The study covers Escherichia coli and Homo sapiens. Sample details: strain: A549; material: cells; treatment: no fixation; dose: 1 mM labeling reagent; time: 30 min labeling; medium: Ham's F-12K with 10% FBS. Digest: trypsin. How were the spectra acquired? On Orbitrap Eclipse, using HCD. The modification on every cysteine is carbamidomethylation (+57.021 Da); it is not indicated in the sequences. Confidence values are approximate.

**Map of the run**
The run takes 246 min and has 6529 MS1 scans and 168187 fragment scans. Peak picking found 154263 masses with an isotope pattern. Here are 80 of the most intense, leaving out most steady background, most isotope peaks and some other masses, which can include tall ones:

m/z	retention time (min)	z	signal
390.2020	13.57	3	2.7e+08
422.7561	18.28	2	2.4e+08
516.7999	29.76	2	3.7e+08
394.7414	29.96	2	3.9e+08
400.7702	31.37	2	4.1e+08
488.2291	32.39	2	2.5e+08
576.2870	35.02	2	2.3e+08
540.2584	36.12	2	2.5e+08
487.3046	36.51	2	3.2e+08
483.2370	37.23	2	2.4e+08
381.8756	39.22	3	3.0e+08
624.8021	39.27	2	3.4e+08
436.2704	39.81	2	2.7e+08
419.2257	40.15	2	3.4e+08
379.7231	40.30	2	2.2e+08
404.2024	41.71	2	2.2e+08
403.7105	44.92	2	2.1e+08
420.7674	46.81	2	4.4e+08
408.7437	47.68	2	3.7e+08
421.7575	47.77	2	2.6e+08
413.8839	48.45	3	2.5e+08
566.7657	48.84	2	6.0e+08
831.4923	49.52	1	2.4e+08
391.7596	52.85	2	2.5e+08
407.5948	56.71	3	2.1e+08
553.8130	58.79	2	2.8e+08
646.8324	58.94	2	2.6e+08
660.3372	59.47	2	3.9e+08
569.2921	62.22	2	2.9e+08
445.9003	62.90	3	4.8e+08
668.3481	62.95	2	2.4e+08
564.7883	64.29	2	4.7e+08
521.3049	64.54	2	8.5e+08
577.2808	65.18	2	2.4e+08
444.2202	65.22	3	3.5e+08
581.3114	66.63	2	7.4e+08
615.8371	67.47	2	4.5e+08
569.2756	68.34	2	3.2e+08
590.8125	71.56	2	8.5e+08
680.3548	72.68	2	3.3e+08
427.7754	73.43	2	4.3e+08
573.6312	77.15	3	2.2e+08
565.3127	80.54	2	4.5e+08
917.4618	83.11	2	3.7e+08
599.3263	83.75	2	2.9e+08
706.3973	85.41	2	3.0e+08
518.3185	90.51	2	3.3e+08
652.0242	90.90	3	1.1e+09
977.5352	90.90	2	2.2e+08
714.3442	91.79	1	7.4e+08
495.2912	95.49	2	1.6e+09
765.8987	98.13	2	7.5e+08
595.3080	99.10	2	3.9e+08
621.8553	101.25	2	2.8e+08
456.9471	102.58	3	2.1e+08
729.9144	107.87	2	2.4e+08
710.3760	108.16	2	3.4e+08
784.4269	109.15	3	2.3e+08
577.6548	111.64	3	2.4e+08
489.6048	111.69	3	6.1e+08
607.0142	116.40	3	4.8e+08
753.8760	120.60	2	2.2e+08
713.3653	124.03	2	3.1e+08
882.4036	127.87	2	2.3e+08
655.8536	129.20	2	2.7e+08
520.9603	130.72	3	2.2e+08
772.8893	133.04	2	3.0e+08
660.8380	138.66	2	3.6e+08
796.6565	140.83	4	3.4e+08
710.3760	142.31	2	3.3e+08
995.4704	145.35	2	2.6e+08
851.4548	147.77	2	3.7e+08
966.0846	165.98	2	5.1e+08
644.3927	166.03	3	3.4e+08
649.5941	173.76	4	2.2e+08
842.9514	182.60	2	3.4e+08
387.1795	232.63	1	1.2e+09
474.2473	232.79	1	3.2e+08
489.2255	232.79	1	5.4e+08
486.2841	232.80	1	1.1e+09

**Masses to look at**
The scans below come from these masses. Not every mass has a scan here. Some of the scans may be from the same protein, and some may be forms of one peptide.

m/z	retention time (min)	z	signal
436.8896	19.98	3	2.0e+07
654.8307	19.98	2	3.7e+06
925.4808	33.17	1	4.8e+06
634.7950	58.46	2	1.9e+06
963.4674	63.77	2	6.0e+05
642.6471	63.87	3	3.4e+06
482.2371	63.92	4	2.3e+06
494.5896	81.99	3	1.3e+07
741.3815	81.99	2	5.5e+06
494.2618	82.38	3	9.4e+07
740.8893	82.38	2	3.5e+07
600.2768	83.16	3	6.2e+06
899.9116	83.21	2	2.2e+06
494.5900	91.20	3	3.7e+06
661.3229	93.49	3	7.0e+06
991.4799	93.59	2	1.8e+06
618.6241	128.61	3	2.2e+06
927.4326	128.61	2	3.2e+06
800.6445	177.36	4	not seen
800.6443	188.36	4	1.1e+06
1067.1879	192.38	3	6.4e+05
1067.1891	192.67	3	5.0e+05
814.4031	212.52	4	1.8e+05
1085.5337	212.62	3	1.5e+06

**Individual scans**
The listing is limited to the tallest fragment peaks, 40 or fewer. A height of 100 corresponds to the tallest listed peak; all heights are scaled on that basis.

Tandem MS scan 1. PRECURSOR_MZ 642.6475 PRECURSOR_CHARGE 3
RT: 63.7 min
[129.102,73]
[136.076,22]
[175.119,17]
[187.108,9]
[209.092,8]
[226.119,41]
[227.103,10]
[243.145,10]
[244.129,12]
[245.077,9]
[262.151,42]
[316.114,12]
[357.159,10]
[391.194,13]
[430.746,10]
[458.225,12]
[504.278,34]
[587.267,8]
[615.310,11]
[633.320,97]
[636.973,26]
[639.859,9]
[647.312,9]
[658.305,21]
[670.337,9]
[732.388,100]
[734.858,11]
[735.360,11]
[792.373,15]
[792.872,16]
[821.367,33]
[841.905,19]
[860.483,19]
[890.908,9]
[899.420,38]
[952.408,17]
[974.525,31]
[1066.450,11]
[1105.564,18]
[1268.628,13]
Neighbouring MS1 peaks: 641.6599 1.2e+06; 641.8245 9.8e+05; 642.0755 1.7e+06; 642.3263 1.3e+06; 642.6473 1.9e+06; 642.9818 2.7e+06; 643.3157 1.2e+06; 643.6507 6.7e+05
Peaks accounted for:
- 175.12: y1
- 262.15: y2
- 391.19: y3
- 504.28: y4
- 633.32: y5
- 732.39: y6
- 860.48: y7
- 430.75: y7++
- 974.53: y8
- 1105.56: y9
- 1268.63: y10
- 670.34: y11++
- 734.86: y12++
- 792.37: y13++
- 841.91: y14++
- 899.42: y15++
- 244.13: b2
- 458.23: b4
- 587.27: b5
- 658.31: b6
- 821.37: b7
- 952.41: b8
- 1066.45: b9
- 647.31: b11++
- 615.31: y5-H2O
- 890.91: y15-NH3++
- 226.12: b2-H2O
- 227.10: b2-NH3
- 636.97: prec-NH3+++
- 243.15: int(NK)
- 245.08: int(DE)
- 316.11: int(DEA)
- 136.08: immonium Y
- 735.36: y12++ 13C
- 792.87: y13++ 13C
Interpretation: KDVDEAYMNKVELESR (confident)

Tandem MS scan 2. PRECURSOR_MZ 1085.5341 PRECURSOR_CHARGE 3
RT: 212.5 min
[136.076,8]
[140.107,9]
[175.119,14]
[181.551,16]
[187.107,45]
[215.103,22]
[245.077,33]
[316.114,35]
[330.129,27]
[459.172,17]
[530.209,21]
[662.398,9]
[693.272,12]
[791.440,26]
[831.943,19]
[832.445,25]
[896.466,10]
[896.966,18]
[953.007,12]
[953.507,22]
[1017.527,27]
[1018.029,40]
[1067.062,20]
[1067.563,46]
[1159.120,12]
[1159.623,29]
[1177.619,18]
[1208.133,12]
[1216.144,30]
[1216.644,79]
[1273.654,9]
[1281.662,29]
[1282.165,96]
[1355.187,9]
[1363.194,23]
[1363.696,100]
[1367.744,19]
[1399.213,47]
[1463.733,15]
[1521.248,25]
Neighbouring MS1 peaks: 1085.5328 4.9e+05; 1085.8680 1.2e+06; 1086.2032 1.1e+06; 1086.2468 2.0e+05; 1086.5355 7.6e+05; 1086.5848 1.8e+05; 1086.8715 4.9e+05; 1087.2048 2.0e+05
Peaks accounted for:
- 175.12: y1
- 662.40: y5
- 791.44: y6
- 1177.62: y10
- 831.94: y14++
- 896.47: y15++
- 953.01: y16++
- 1017.53: y17++
- 1067.06: y18++
- 1159.12: y19++
- 1216.14: y20++
- 1281.66: y21++
- 1363.19: y22++
- 215.10: b2
- 330.13: b3
- 459.17: b4
- 530.21: b5
- 693.27: b6
- 187.11: a2
- 316.11: int(DEA)
- 136.08: immonium Y
- 832.45: y14++ 13C
- 896.97: y15++ 13C
- 953.51: y16++ 13C
- 1018.03: y17++ 13C
- 1067.56: y18++ 13C
- 1159.62: y19++ 13C
- 1216.64: y20++ 13C
Interpretation: DVDEAYMNK[+56.0262]VELESRLEGLTDEINFLR (fairly confident)

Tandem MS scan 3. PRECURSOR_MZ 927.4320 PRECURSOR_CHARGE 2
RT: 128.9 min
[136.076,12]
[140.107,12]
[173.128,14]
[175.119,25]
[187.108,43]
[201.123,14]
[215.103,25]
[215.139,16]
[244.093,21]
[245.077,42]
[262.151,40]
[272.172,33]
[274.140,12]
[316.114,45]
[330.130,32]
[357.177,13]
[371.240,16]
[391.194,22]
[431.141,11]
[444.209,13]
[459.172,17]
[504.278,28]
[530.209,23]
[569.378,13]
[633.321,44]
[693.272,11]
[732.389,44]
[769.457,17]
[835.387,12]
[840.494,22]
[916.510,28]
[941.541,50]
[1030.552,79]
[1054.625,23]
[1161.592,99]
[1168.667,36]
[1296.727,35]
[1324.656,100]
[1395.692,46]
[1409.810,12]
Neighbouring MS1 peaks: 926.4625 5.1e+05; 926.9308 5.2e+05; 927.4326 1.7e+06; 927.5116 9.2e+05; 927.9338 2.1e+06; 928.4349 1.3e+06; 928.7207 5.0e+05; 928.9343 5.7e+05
Compared with scan 2, the neutral mass is about 1400.73 Da lighter. Recurring here: scan 2's b2, b3, b4, b5, b6 and y1.
Peaks accounted for:
- 175.12: y1
- 262.15: y2
- 391.19: y3
- 504.28: y4
- 633.32: y5
- 732.39: y6
- 916.51: y7
- 1030.55: y8
- 1161.59: y9
- 1324.66: y10
- 1395.69: y11
- 215.10: b2
- 330.13: b3
- 459.17: b4
- 530.21: b5
- 693.27: b6
- 187.11: a2
- 245.08: int(DE)
- 316.11: int(DEA)
- 136.08: immonium Y
Interpretation: DVDEAYMNK[+56.0262]VELESR (fairly confident)

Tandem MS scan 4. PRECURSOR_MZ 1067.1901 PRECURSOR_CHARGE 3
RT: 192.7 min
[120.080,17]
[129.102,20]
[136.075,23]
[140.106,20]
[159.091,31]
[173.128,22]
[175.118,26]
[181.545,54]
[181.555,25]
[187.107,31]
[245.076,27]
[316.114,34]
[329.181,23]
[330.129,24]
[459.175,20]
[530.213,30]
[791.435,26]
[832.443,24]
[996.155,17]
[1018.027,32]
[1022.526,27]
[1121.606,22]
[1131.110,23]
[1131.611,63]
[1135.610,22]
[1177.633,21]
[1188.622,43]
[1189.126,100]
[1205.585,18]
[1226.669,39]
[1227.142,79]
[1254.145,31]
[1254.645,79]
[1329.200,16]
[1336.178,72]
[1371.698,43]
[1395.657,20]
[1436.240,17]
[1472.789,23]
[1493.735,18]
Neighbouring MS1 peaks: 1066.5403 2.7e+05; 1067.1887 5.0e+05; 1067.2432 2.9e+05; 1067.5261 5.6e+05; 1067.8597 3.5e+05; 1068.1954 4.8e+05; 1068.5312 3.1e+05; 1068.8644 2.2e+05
Peaks accounted for:
- 175.12: y1
- 791.44: y6
- 1177.63: y10
- 1131.11: y19++
- 1188.62: y20++
- 1254.15: y21++
- 330.13: b3
- 459.18: b4
- 530.21: b5
- 187.11: a2
- 316.11: int(DEA)
- 120.08: immonium F
- 136.08: immonium Y
- 1189.13: y20++ 13C
- 1254.65: y21++ 13C
Interpretation: DVDEAYMN[+0.9840]KVELESRLEGLTDEINFLR (doubtful) / DVDEAYMNKVELESRLEGLTDEIN[+0.9840]FLR (doubtful)
Same sequence; the site is what is uncertain.

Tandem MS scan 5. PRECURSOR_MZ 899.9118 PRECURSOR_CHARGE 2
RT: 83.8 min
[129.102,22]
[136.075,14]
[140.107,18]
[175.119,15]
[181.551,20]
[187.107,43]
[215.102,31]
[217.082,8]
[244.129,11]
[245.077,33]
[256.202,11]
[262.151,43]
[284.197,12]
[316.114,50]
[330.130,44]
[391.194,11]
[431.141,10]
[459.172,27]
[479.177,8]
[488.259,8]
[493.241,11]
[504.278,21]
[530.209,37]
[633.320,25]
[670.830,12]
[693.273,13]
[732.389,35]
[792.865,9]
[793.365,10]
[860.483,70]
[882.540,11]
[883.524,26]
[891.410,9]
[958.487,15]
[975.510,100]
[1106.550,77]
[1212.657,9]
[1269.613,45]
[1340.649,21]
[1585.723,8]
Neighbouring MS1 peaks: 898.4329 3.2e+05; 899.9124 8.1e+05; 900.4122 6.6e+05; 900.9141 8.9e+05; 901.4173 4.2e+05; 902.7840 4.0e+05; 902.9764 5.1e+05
Relative to scan 3, the neutral mass is about 55.04 Da lighter. Recurring here: scan 3's b5, b6, y1, y2, y3, y4, y5 and y6. Shifted by that mass: that scan's y8 to 975.51, y9 to 1106.55, y10 to 1269.61, y11 to 1340.65.
Peaks accounted for:
- 175.12: y1
- 262.15: y2
- 391.19: y3
- 504.28: y4
- 633.32: y5
- 732.39: y6
- 860.48: y7
- 975.51: y8
- 488.26: y8++
- 1106.55: y9
- 1269.61: y10
- 1340.65: y11
- 670.83: y11++
- 792.87: y13++
- 215.10: b2
- 330.13: b3
- 459.17: b4
- 530.21: b5
- 693.27: b6
- 958.49: y8-NH3
- 187.11: a2
- 217.08: int(ES)
- 244.13: int(N[+0.9840]K)
- 245.08: int(DE)
- 316.11: int(DEA)
- 479.18: int(DEAY)
- 136.08: immonium Y
- 793.37: y13++ 13C
Interpretation: DVDEAYMN[+0.9840]KVELESR (confident)

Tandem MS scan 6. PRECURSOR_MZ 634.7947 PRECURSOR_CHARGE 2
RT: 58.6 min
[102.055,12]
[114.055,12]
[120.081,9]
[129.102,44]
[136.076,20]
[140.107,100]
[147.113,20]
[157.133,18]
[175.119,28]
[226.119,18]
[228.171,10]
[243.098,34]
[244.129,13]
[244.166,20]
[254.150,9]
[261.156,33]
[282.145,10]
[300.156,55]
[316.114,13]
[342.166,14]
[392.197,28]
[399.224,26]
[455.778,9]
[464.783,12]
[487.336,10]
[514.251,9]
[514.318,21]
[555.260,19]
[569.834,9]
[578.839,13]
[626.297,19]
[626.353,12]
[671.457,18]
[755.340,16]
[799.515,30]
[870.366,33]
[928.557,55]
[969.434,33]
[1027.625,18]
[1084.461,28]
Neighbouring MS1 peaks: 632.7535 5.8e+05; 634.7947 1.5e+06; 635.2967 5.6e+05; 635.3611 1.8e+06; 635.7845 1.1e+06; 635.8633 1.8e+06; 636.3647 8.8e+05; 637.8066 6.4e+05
Peaks accounted for:
- 147.11: y1
- 261.16: y2
- 392.20: y3
- 555.26: y4
- 626.30: y5
- 755.34: y6
- 870.37: y7
- 969.43: y8
- 1084.46: y9
- 300.16: b2
- 399.22: b3
- 514.25: b4
- 129.10: y1-H2O
- 244.13: y2-NH3
- 282.15: b2-H2O
- 157.13: a1
- 316.11: int(DEA)
- 102.06: immonium E
- 136.08: immonium Y
Interpretation: K[+56.0262]DVDEAYMNK (tentative) / [+56.0262]-KDVDEAYMNK (doubtful)
Same sequence; the site is what is uncertain.

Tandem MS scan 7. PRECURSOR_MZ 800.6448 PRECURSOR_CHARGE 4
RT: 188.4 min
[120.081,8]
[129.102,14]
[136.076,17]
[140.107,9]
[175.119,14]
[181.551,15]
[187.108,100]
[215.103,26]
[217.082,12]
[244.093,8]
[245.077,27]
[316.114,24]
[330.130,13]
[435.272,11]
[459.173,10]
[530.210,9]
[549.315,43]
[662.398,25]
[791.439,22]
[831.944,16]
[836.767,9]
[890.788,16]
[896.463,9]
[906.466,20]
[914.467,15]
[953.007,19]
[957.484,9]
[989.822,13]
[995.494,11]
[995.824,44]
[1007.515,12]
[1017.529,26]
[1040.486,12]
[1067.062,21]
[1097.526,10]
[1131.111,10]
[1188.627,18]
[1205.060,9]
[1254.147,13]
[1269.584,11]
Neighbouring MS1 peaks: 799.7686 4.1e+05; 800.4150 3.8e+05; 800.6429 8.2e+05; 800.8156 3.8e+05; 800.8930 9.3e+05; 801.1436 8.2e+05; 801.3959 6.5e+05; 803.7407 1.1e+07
Compared with scan 5, this peptide measures about 1400.74 Da heavier. Recurring here: scan 5's b2, b3, b4, b5 and y1. Moved by the same mass, divided by the ion's charge: that scan's y8++ to 1188.63 (y20++ here).
Peaks accounted for:
- 175.12: y1
- 435.27: y3
- 549.32: y4
- 662.40: y5
- 791.44: y6
- 906.47: y7
- 1007.52: y8
- 831.94: y14++
- 896.46: y15++
- 953.01: y16++
- 1017.53: y17++
- 1067.06: y18++
- 1131.11: y19++
- 1188.63: y20++
- 1254.15: y21++
- 890.79: y22+++
- 914.47: y23+++
- 957.48: y24+++
- 995.82: y25+++
- 215.10: b2
- 330.13: b3
- 459.17: b4
- 530.21: b5
- 1040.49: b18++
- 1205.06: b21++
- 1269.58: b22++
- 187.11: a2
- 217.08: int(ES)
- 245.08: int(DE)
- 316.11: int(DEA)
- 120.08: immonium F
- 136.08: immonium Y
Interpretation: DVDEAYMN[+0.9840]KVELESRLEGLTDEINFLR (confident)

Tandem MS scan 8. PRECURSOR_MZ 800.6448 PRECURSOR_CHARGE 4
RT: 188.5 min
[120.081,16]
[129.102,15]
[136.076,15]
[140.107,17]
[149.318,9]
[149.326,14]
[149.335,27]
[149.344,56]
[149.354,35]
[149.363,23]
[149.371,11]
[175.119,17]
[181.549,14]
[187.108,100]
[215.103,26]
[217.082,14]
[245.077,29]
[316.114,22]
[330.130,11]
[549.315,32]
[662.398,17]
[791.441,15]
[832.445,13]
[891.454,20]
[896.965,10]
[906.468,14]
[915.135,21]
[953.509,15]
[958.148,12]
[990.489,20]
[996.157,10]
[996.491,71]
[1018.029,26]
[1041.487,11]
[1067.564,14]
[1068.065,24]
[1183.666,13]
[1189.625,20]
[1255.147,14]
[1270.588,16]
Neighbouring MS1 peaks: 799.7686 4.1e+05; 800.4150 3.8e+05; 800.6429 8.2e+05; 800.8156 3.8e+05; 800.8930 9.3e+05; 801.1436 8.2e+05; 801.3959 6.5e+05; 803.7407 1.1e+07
Peaks accounted for: none
Interpretation: unidentified

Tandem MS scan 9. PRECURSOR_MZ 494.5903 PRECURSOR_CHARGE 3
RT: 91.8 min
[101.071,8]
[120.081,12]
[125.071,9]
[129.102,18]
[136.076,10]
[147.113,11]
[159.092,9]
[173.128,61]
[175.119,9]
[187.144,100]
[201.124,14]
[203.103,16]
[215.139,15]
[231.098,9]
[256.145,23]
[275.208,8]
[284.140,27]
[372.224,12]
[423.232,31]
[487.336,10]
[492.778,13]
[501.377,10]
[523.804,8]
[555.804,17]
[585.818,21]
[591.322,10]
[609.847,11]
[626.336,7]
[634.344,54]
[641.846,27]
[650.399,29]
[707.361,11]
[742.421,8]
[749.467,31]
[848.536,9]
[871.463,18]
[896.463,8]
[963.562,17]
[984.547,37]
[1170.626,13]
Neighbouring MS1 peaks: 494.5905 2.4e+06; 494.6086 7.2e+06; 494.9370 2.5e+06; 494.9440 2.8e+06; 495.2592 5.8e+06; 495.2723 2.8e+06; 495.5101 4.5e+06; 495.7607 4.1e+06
Peaks accounted for:
- 147.11: y1
- 275.21: y2
- 501.38: y4
- 626.34: y10++
- 231.10: b2
- 129.10: y1-H2O
- 203.10: a2
- 120.08: immonium F
Interpretation: TEMEN[+0.9840]EFVLIKK (leaning)

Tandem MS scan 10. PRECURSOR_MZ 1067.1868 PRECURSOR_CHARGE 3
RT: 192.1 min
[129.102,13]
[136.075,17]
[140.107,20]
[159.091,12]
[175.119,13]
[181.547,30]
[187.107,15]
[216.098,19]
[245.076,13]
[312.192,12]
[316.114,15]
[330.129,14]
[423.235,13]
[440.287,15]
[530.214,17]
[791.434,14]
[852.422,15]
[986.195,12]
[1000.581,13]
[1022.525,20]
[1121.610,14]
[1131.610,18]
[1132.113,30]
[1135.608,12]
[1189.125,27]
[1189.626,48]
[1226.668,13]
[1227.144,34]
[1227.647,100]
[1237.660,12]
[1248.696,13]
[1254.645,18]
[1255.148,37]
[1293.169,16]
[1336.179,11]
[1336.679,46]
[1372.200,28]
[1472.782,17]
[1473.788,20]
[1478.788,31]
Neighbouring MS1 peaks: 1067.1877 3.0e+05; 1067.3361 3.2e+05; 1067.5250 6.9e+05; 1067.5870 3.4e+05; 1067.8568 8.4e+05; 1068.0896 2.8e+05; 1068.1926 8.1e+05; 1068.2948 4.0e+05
Peaks accounted for: none
Interpretation: none found

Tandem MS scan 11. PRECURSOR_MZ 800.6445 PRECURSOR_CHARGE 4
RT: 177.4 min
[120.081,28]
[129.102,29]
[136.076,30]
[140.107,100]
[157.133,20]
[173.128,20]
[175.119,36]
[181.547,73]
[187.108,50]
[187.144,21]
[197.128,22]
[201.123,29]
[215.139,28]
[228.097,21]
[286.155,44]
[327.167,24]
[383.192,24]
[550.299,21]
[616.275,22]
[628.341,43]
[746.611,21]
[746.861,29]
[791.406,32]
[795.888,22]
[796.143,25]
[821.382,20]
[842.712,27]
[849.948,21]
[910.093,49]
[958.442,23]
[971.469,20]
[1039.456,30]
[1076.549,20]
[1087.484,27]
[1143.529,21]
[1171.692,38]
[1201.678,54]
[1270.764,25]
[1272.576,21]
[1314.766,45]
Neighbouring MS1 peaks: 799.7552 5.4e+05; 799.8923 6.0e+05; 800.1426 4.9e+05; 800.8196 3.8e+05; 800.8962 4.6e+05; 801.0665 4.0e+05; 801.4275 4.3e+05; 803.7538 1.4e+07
Peaks accounted for: none
Interpretation: unassigned

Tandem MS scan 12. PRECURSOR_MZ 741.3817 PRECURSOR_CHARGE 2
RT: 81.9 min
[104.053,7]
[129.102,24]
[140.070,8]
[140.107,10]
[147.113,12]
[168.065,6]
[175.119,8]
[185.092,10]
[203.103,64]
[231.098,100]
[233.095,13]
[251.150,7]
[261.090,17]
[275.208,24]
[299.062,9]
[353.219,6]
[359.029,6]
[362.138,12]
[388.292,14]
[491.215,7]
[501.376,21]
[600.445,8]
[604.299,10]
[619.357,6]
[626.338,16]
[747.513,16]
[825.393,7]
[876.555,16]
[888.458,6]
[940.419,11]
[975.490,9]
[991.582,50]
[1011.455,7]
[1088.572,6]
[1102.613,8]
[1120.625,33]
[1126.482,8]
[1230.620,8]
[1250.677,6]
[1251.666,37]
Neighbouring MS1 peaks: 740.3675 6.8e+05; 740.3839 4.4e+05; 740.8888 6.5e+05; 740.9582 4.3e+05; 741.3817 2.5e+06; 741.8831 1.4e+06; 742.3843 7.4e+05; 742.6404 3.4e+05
Peaks accounted for:
- 147.11: y1
- 275.21: y2
- 388.29: y3
- 501.38: y4
- 600.45: y5
- 747.51: y6
- 876.56: y7
- 991.58: y8
- 1120.63: y9
- 1251.67: y10
- 626.34: y10++
- 231.10: b2
- 362.14: b3
- 129.10: y1-H2O
- 1102.61: y9-H2O
- 203.10: a2
- 233.10: int(EM-CO)
- 261.09: int(EM)
- 491.22: int(N[+0.9840]EFV)
- 104.05: immonium M
Interpretation: TEMEN[+0.9840]EFVLIKK (confident)

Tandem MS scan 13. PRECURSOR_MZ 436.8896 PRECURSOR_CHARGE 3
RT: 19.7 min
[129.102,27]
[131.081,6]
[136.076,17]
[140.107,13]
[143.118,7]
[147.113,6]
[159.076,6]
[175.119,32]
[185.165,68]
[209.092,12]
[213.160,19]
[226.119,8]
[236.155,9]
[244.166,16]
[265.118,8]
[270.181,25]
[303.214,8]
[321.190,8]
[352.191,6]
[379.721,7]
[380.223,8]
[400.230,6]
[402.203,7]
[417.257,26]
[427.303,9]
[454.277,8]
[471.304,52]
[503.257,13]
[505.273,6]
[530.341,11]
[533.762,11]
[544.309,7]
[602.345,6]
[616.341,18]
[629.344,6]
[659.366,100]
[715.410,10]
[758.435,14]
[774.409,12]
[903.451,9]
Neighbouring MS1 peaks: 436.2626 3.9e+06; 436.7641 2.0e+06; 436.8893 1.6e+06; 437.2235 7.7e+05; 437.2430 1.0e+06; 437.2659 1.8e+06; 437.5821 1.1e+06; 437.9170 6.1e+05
Peaks accounted for:
- 175.12: y1
- 303.21: y2
- 417.26: y3
- 530.34: y4
- 774.41: y6
- 903.45: y7
- 533.76: y8++
- 400.23: y3-NH3
- 321.19: y5-H2O++
- 226.12: b2-NH3
- 136.08: immonium Y
Interpretation: NKYEDEINKR (confident)
Probably co-isolated: LVGMPAKR, 2+, precursor 436.26. Ions: b2 213.16, b3 270.18, y4 471.30, y5 602.35, y6 659.37, y7 758.44

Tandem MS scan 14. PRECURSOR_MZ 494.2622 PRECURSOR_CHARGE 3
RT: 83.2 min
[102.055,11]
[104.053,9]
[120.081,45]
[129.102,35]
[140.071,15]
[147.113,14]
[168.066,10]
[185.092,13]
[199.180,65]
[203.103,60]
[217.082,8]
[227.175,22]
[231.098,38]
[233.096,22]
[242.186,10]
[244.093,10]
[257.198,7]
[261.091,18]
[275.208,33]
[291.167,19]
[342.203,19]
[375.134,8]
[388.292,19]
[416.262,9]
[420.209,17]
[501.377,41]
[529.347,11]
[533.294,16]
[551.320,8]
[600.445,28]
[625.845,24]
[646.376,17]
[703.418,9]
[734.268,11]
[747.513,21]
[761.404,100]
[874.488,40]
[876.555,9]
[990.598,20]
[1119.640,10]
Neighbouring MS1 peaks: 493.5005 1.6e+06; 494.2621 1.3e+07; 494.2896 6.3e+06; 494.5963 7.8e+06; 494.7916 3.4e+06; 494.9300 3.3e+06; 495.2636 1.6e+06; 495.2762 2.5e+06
Compared with scan 12, this peptide measures about 0.98 Da lighter. Recurring here: that scan's b2, y1, y2, y3, y4, y5, y6 and y7. Moved by the same mass, divided by the ion's charge: that scan's y8 to 990.60, y9 to 1119.64, y10++ to 625.85.
Peaks accounted for:
- 147.11: y1
- 275.21: y2
- 388.29: y3
- 501.38: y4
- 600.45: y5
- 747.51: y6
- 876.56: y7
- 990.60: y8
- 1119.64: y9
- 625.85: y10++
- 231.10: b2
- 734.27: b6
- 129.10: y1-H2O
- 257.20: y2-H2O
- 551.32: y9-H2O++
- 203.10: a2
- 233.10: int(EM-CO)
- 242.19: int(IK)
- 244.09: int(EN)
- 261.09: int(EM)
- 375.13: int(MEN)
- 102.06: immonium E
- 104.05: immonium M
- 120.08: immonium F
Interpretation: TEMENEFVLIKK (confident)
Probably co-isolated: ILDLIESGK, 2+, precursor 494.29. Ions: b2 227.18, y3 291.17, b3 342.20, y4 420.21, y5 533.29, y6 646.38, y7 761.40, y8 874.49

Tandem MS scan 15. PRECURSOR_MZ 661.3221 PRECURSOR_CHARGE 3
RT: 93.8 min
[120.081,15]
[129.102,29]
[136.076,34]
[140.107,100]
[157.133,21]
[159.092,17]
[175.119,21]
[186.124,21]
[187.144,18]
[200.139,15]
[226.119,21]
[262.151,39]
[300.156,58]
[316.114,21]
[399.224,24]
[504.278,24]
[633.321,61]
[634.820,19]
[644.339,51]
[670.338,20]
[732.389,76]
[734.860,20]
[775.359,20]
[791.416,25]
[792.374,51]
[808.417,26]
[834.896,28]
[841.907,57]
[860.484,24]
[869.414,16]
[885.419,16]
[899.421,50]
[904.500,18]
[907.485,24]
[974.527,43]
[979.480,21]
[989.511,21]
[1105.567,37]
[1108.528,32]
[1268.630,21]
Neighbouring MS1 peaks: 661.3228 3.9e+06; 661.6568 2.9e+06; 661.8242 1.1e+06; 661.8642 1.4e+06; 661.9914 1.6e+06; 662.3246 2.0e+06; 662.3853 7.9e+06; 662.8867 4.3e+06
Compared with scan 1, the neutral mass is about 56.02 Da heavier. Recurring here: that scan's y8, y9, y10, y11++, y12++, y13++, y14++ and y15++. Shifted by that mass: scan 1's b2 to 300.16.
Peaks accounted for:
- 175.12: y1
- 262.15: y2
- 504.28: y4
- 633.32: y5
- 732.39: y6
- 860.48: y7
- 974.53: y8
- 1105.57: y9
- 1268.63: y10
- 634.82: y10++
- 670.34: y11++
- 734.86: y12++
- 792.37: y13++
- 841.91: y14++
- 899.42: y15++
- 300.16: b2
- 399.22: b3
- 157.13: a1
- 316.11: int(DEA)
- 136.08: immonium Y
Interpretation: K[+56.0262]DVDEAYMNKVELESR (leaning) / [+56.0262]-KDVDEAYMNKVELESR (doubtful)
Same sequence; the site is what is uncertain.

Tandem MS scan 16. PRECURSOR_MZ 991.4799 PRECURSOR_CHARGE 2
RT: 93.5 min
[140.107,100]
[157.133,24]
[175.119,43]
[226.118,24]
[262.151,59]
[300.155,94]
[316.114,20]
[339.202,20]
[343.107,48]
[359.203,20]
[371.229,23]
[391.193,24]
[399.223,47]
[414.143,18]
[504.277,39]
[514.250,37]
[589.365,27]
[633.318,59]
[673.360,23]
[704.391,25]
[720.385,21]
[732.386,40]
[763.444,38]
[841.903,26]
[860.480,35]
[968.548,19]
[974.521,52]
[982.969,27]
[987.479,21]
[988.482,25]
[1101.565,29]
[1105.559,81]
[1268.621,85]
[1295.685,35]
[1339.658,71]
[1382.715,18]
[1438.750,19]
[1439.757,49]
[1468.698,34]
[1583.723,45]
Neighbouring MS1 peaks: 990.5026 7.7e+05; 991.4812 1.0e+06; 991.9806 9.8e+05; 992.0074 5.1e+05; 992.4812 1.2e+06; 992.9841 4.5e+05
Peaks accounted for:
- 175.12: y1
- 262.15: y2
- 391.19: y3
- 504.28: y4
- 633.32: y5
- 732.39: y6
- 860.48: y7
- 974.52: y8
- 1105.56: y9
- 1268.62: y10
- 1339.66: y11
- 1468.70: y12
- 1583.72: y13
- 841.90: y14++
- 300.16: b2
- 399.22: b3
- 514.25: b4
- 157.13: a1
- 371.23: a3
- 982.97: prec-NH3++
- 316.11: int(DEA)
Interpretation: K[+56.0262]DVDEAYMNKVELESR (tentative) / [+56.0262]-KDVDEAYMNKVELESR (tentative)
Same sequence; the site is what is uncertain.

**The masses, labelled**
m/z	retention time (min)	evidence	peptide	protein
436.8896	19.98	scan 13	NKYEDEINKR	KRT8 (or a close relative)
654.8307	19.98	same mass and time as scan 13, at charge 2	NKYEDEINKR	KRT8 (or a close relative)
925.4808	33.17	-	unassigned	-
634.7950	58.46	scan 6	K[+56.0262]DVDEAYMNK (site uncertain)	KRT8 (or a close relative)
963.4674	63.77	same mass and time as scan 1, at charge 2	KDVDEAYMNKVELESR	KRT8 (or a close relative)
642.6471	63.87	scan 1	KDVDEAYMNKVELESR	KRT8 (or a close relative)
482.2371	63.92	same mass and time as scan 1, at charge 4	KDVDEAYMNKVELESR	KRT8 (or a close relative)
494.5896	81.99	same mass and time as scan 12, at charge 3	TEMEN[+0.9840]EFVLIKK	KRT8 (or a close relative)
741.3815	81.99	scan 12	TEMEN[+0.9840]EFVLIKK	KRT8 (or a close relative)
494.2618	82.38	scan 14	TEMENEFVLIKK	KRT8 (or a close relative)
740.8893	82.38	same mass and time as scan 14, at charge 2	TEMENEFVLIKK	KRT8 (or a close relative)
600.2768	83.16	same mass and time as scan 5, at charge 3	DVDEAYMN[+0.9840]KVELESR	KRT8 (or a close relative)
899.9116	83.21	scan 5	DVDEAYMN[+0.9840]KVELESR	KRT8 (or a close relative)
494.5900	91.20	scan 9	TEMEN[+0.9840]EFVLIKK (uncertain)	KRT8 (or a close relative), if the peptide is right
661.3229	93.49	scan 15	K[+56.0262]DVDEAYMNKVELESR (site uncertain)	KRT8 (or a close relative)
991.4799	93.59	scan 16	K[+56.0262]DVDEAYMNKVELESR (site uncertain)	KRT8 (or a close relative)
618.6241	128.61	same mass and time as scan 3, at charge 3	DVDEAYMNK[+56.0262]VELESR	KRT8 (or a close relative)
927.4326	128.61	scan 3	DVDEAYMNK[+56.0262]VELESR	KRT8 (or a close relative)
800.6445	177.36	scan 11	unassigned	-
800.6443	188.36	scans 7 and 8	DVDEAYMN[+0.9840]KVELESRLEGLTDEINFLR	KRT8 (or a close relative)
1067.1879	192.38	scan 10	unassigned	-
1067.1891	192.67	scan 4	DVDEAYMN[+0.9840]KVELESRLEGLTDEINFLR (only a guess)	KRT8 (or a close relative), if the peptide is right
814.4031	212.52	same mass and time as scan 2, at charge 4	DVDEAYMNK[+56.0262]VELESRLEGLTDEINFLR	KRT8 (or a close relative)
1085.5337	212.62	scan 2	DVDEAYMNK[+56.0262]VELESRLEGLTDEINFLR	KRT8 (or a close relative)

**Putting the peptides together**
- Scans 1, 2, 3, 5, 6, 7, 12, 13, 14, 15 and 16: 6 peptides of Keratin, type II cytoskeletal 8 (KRT8, P05787). These scans cover residues 177-225 of its 483 residues. 1 of the peptides could also come from a close relative. Scans 4 and 9 may belong here too.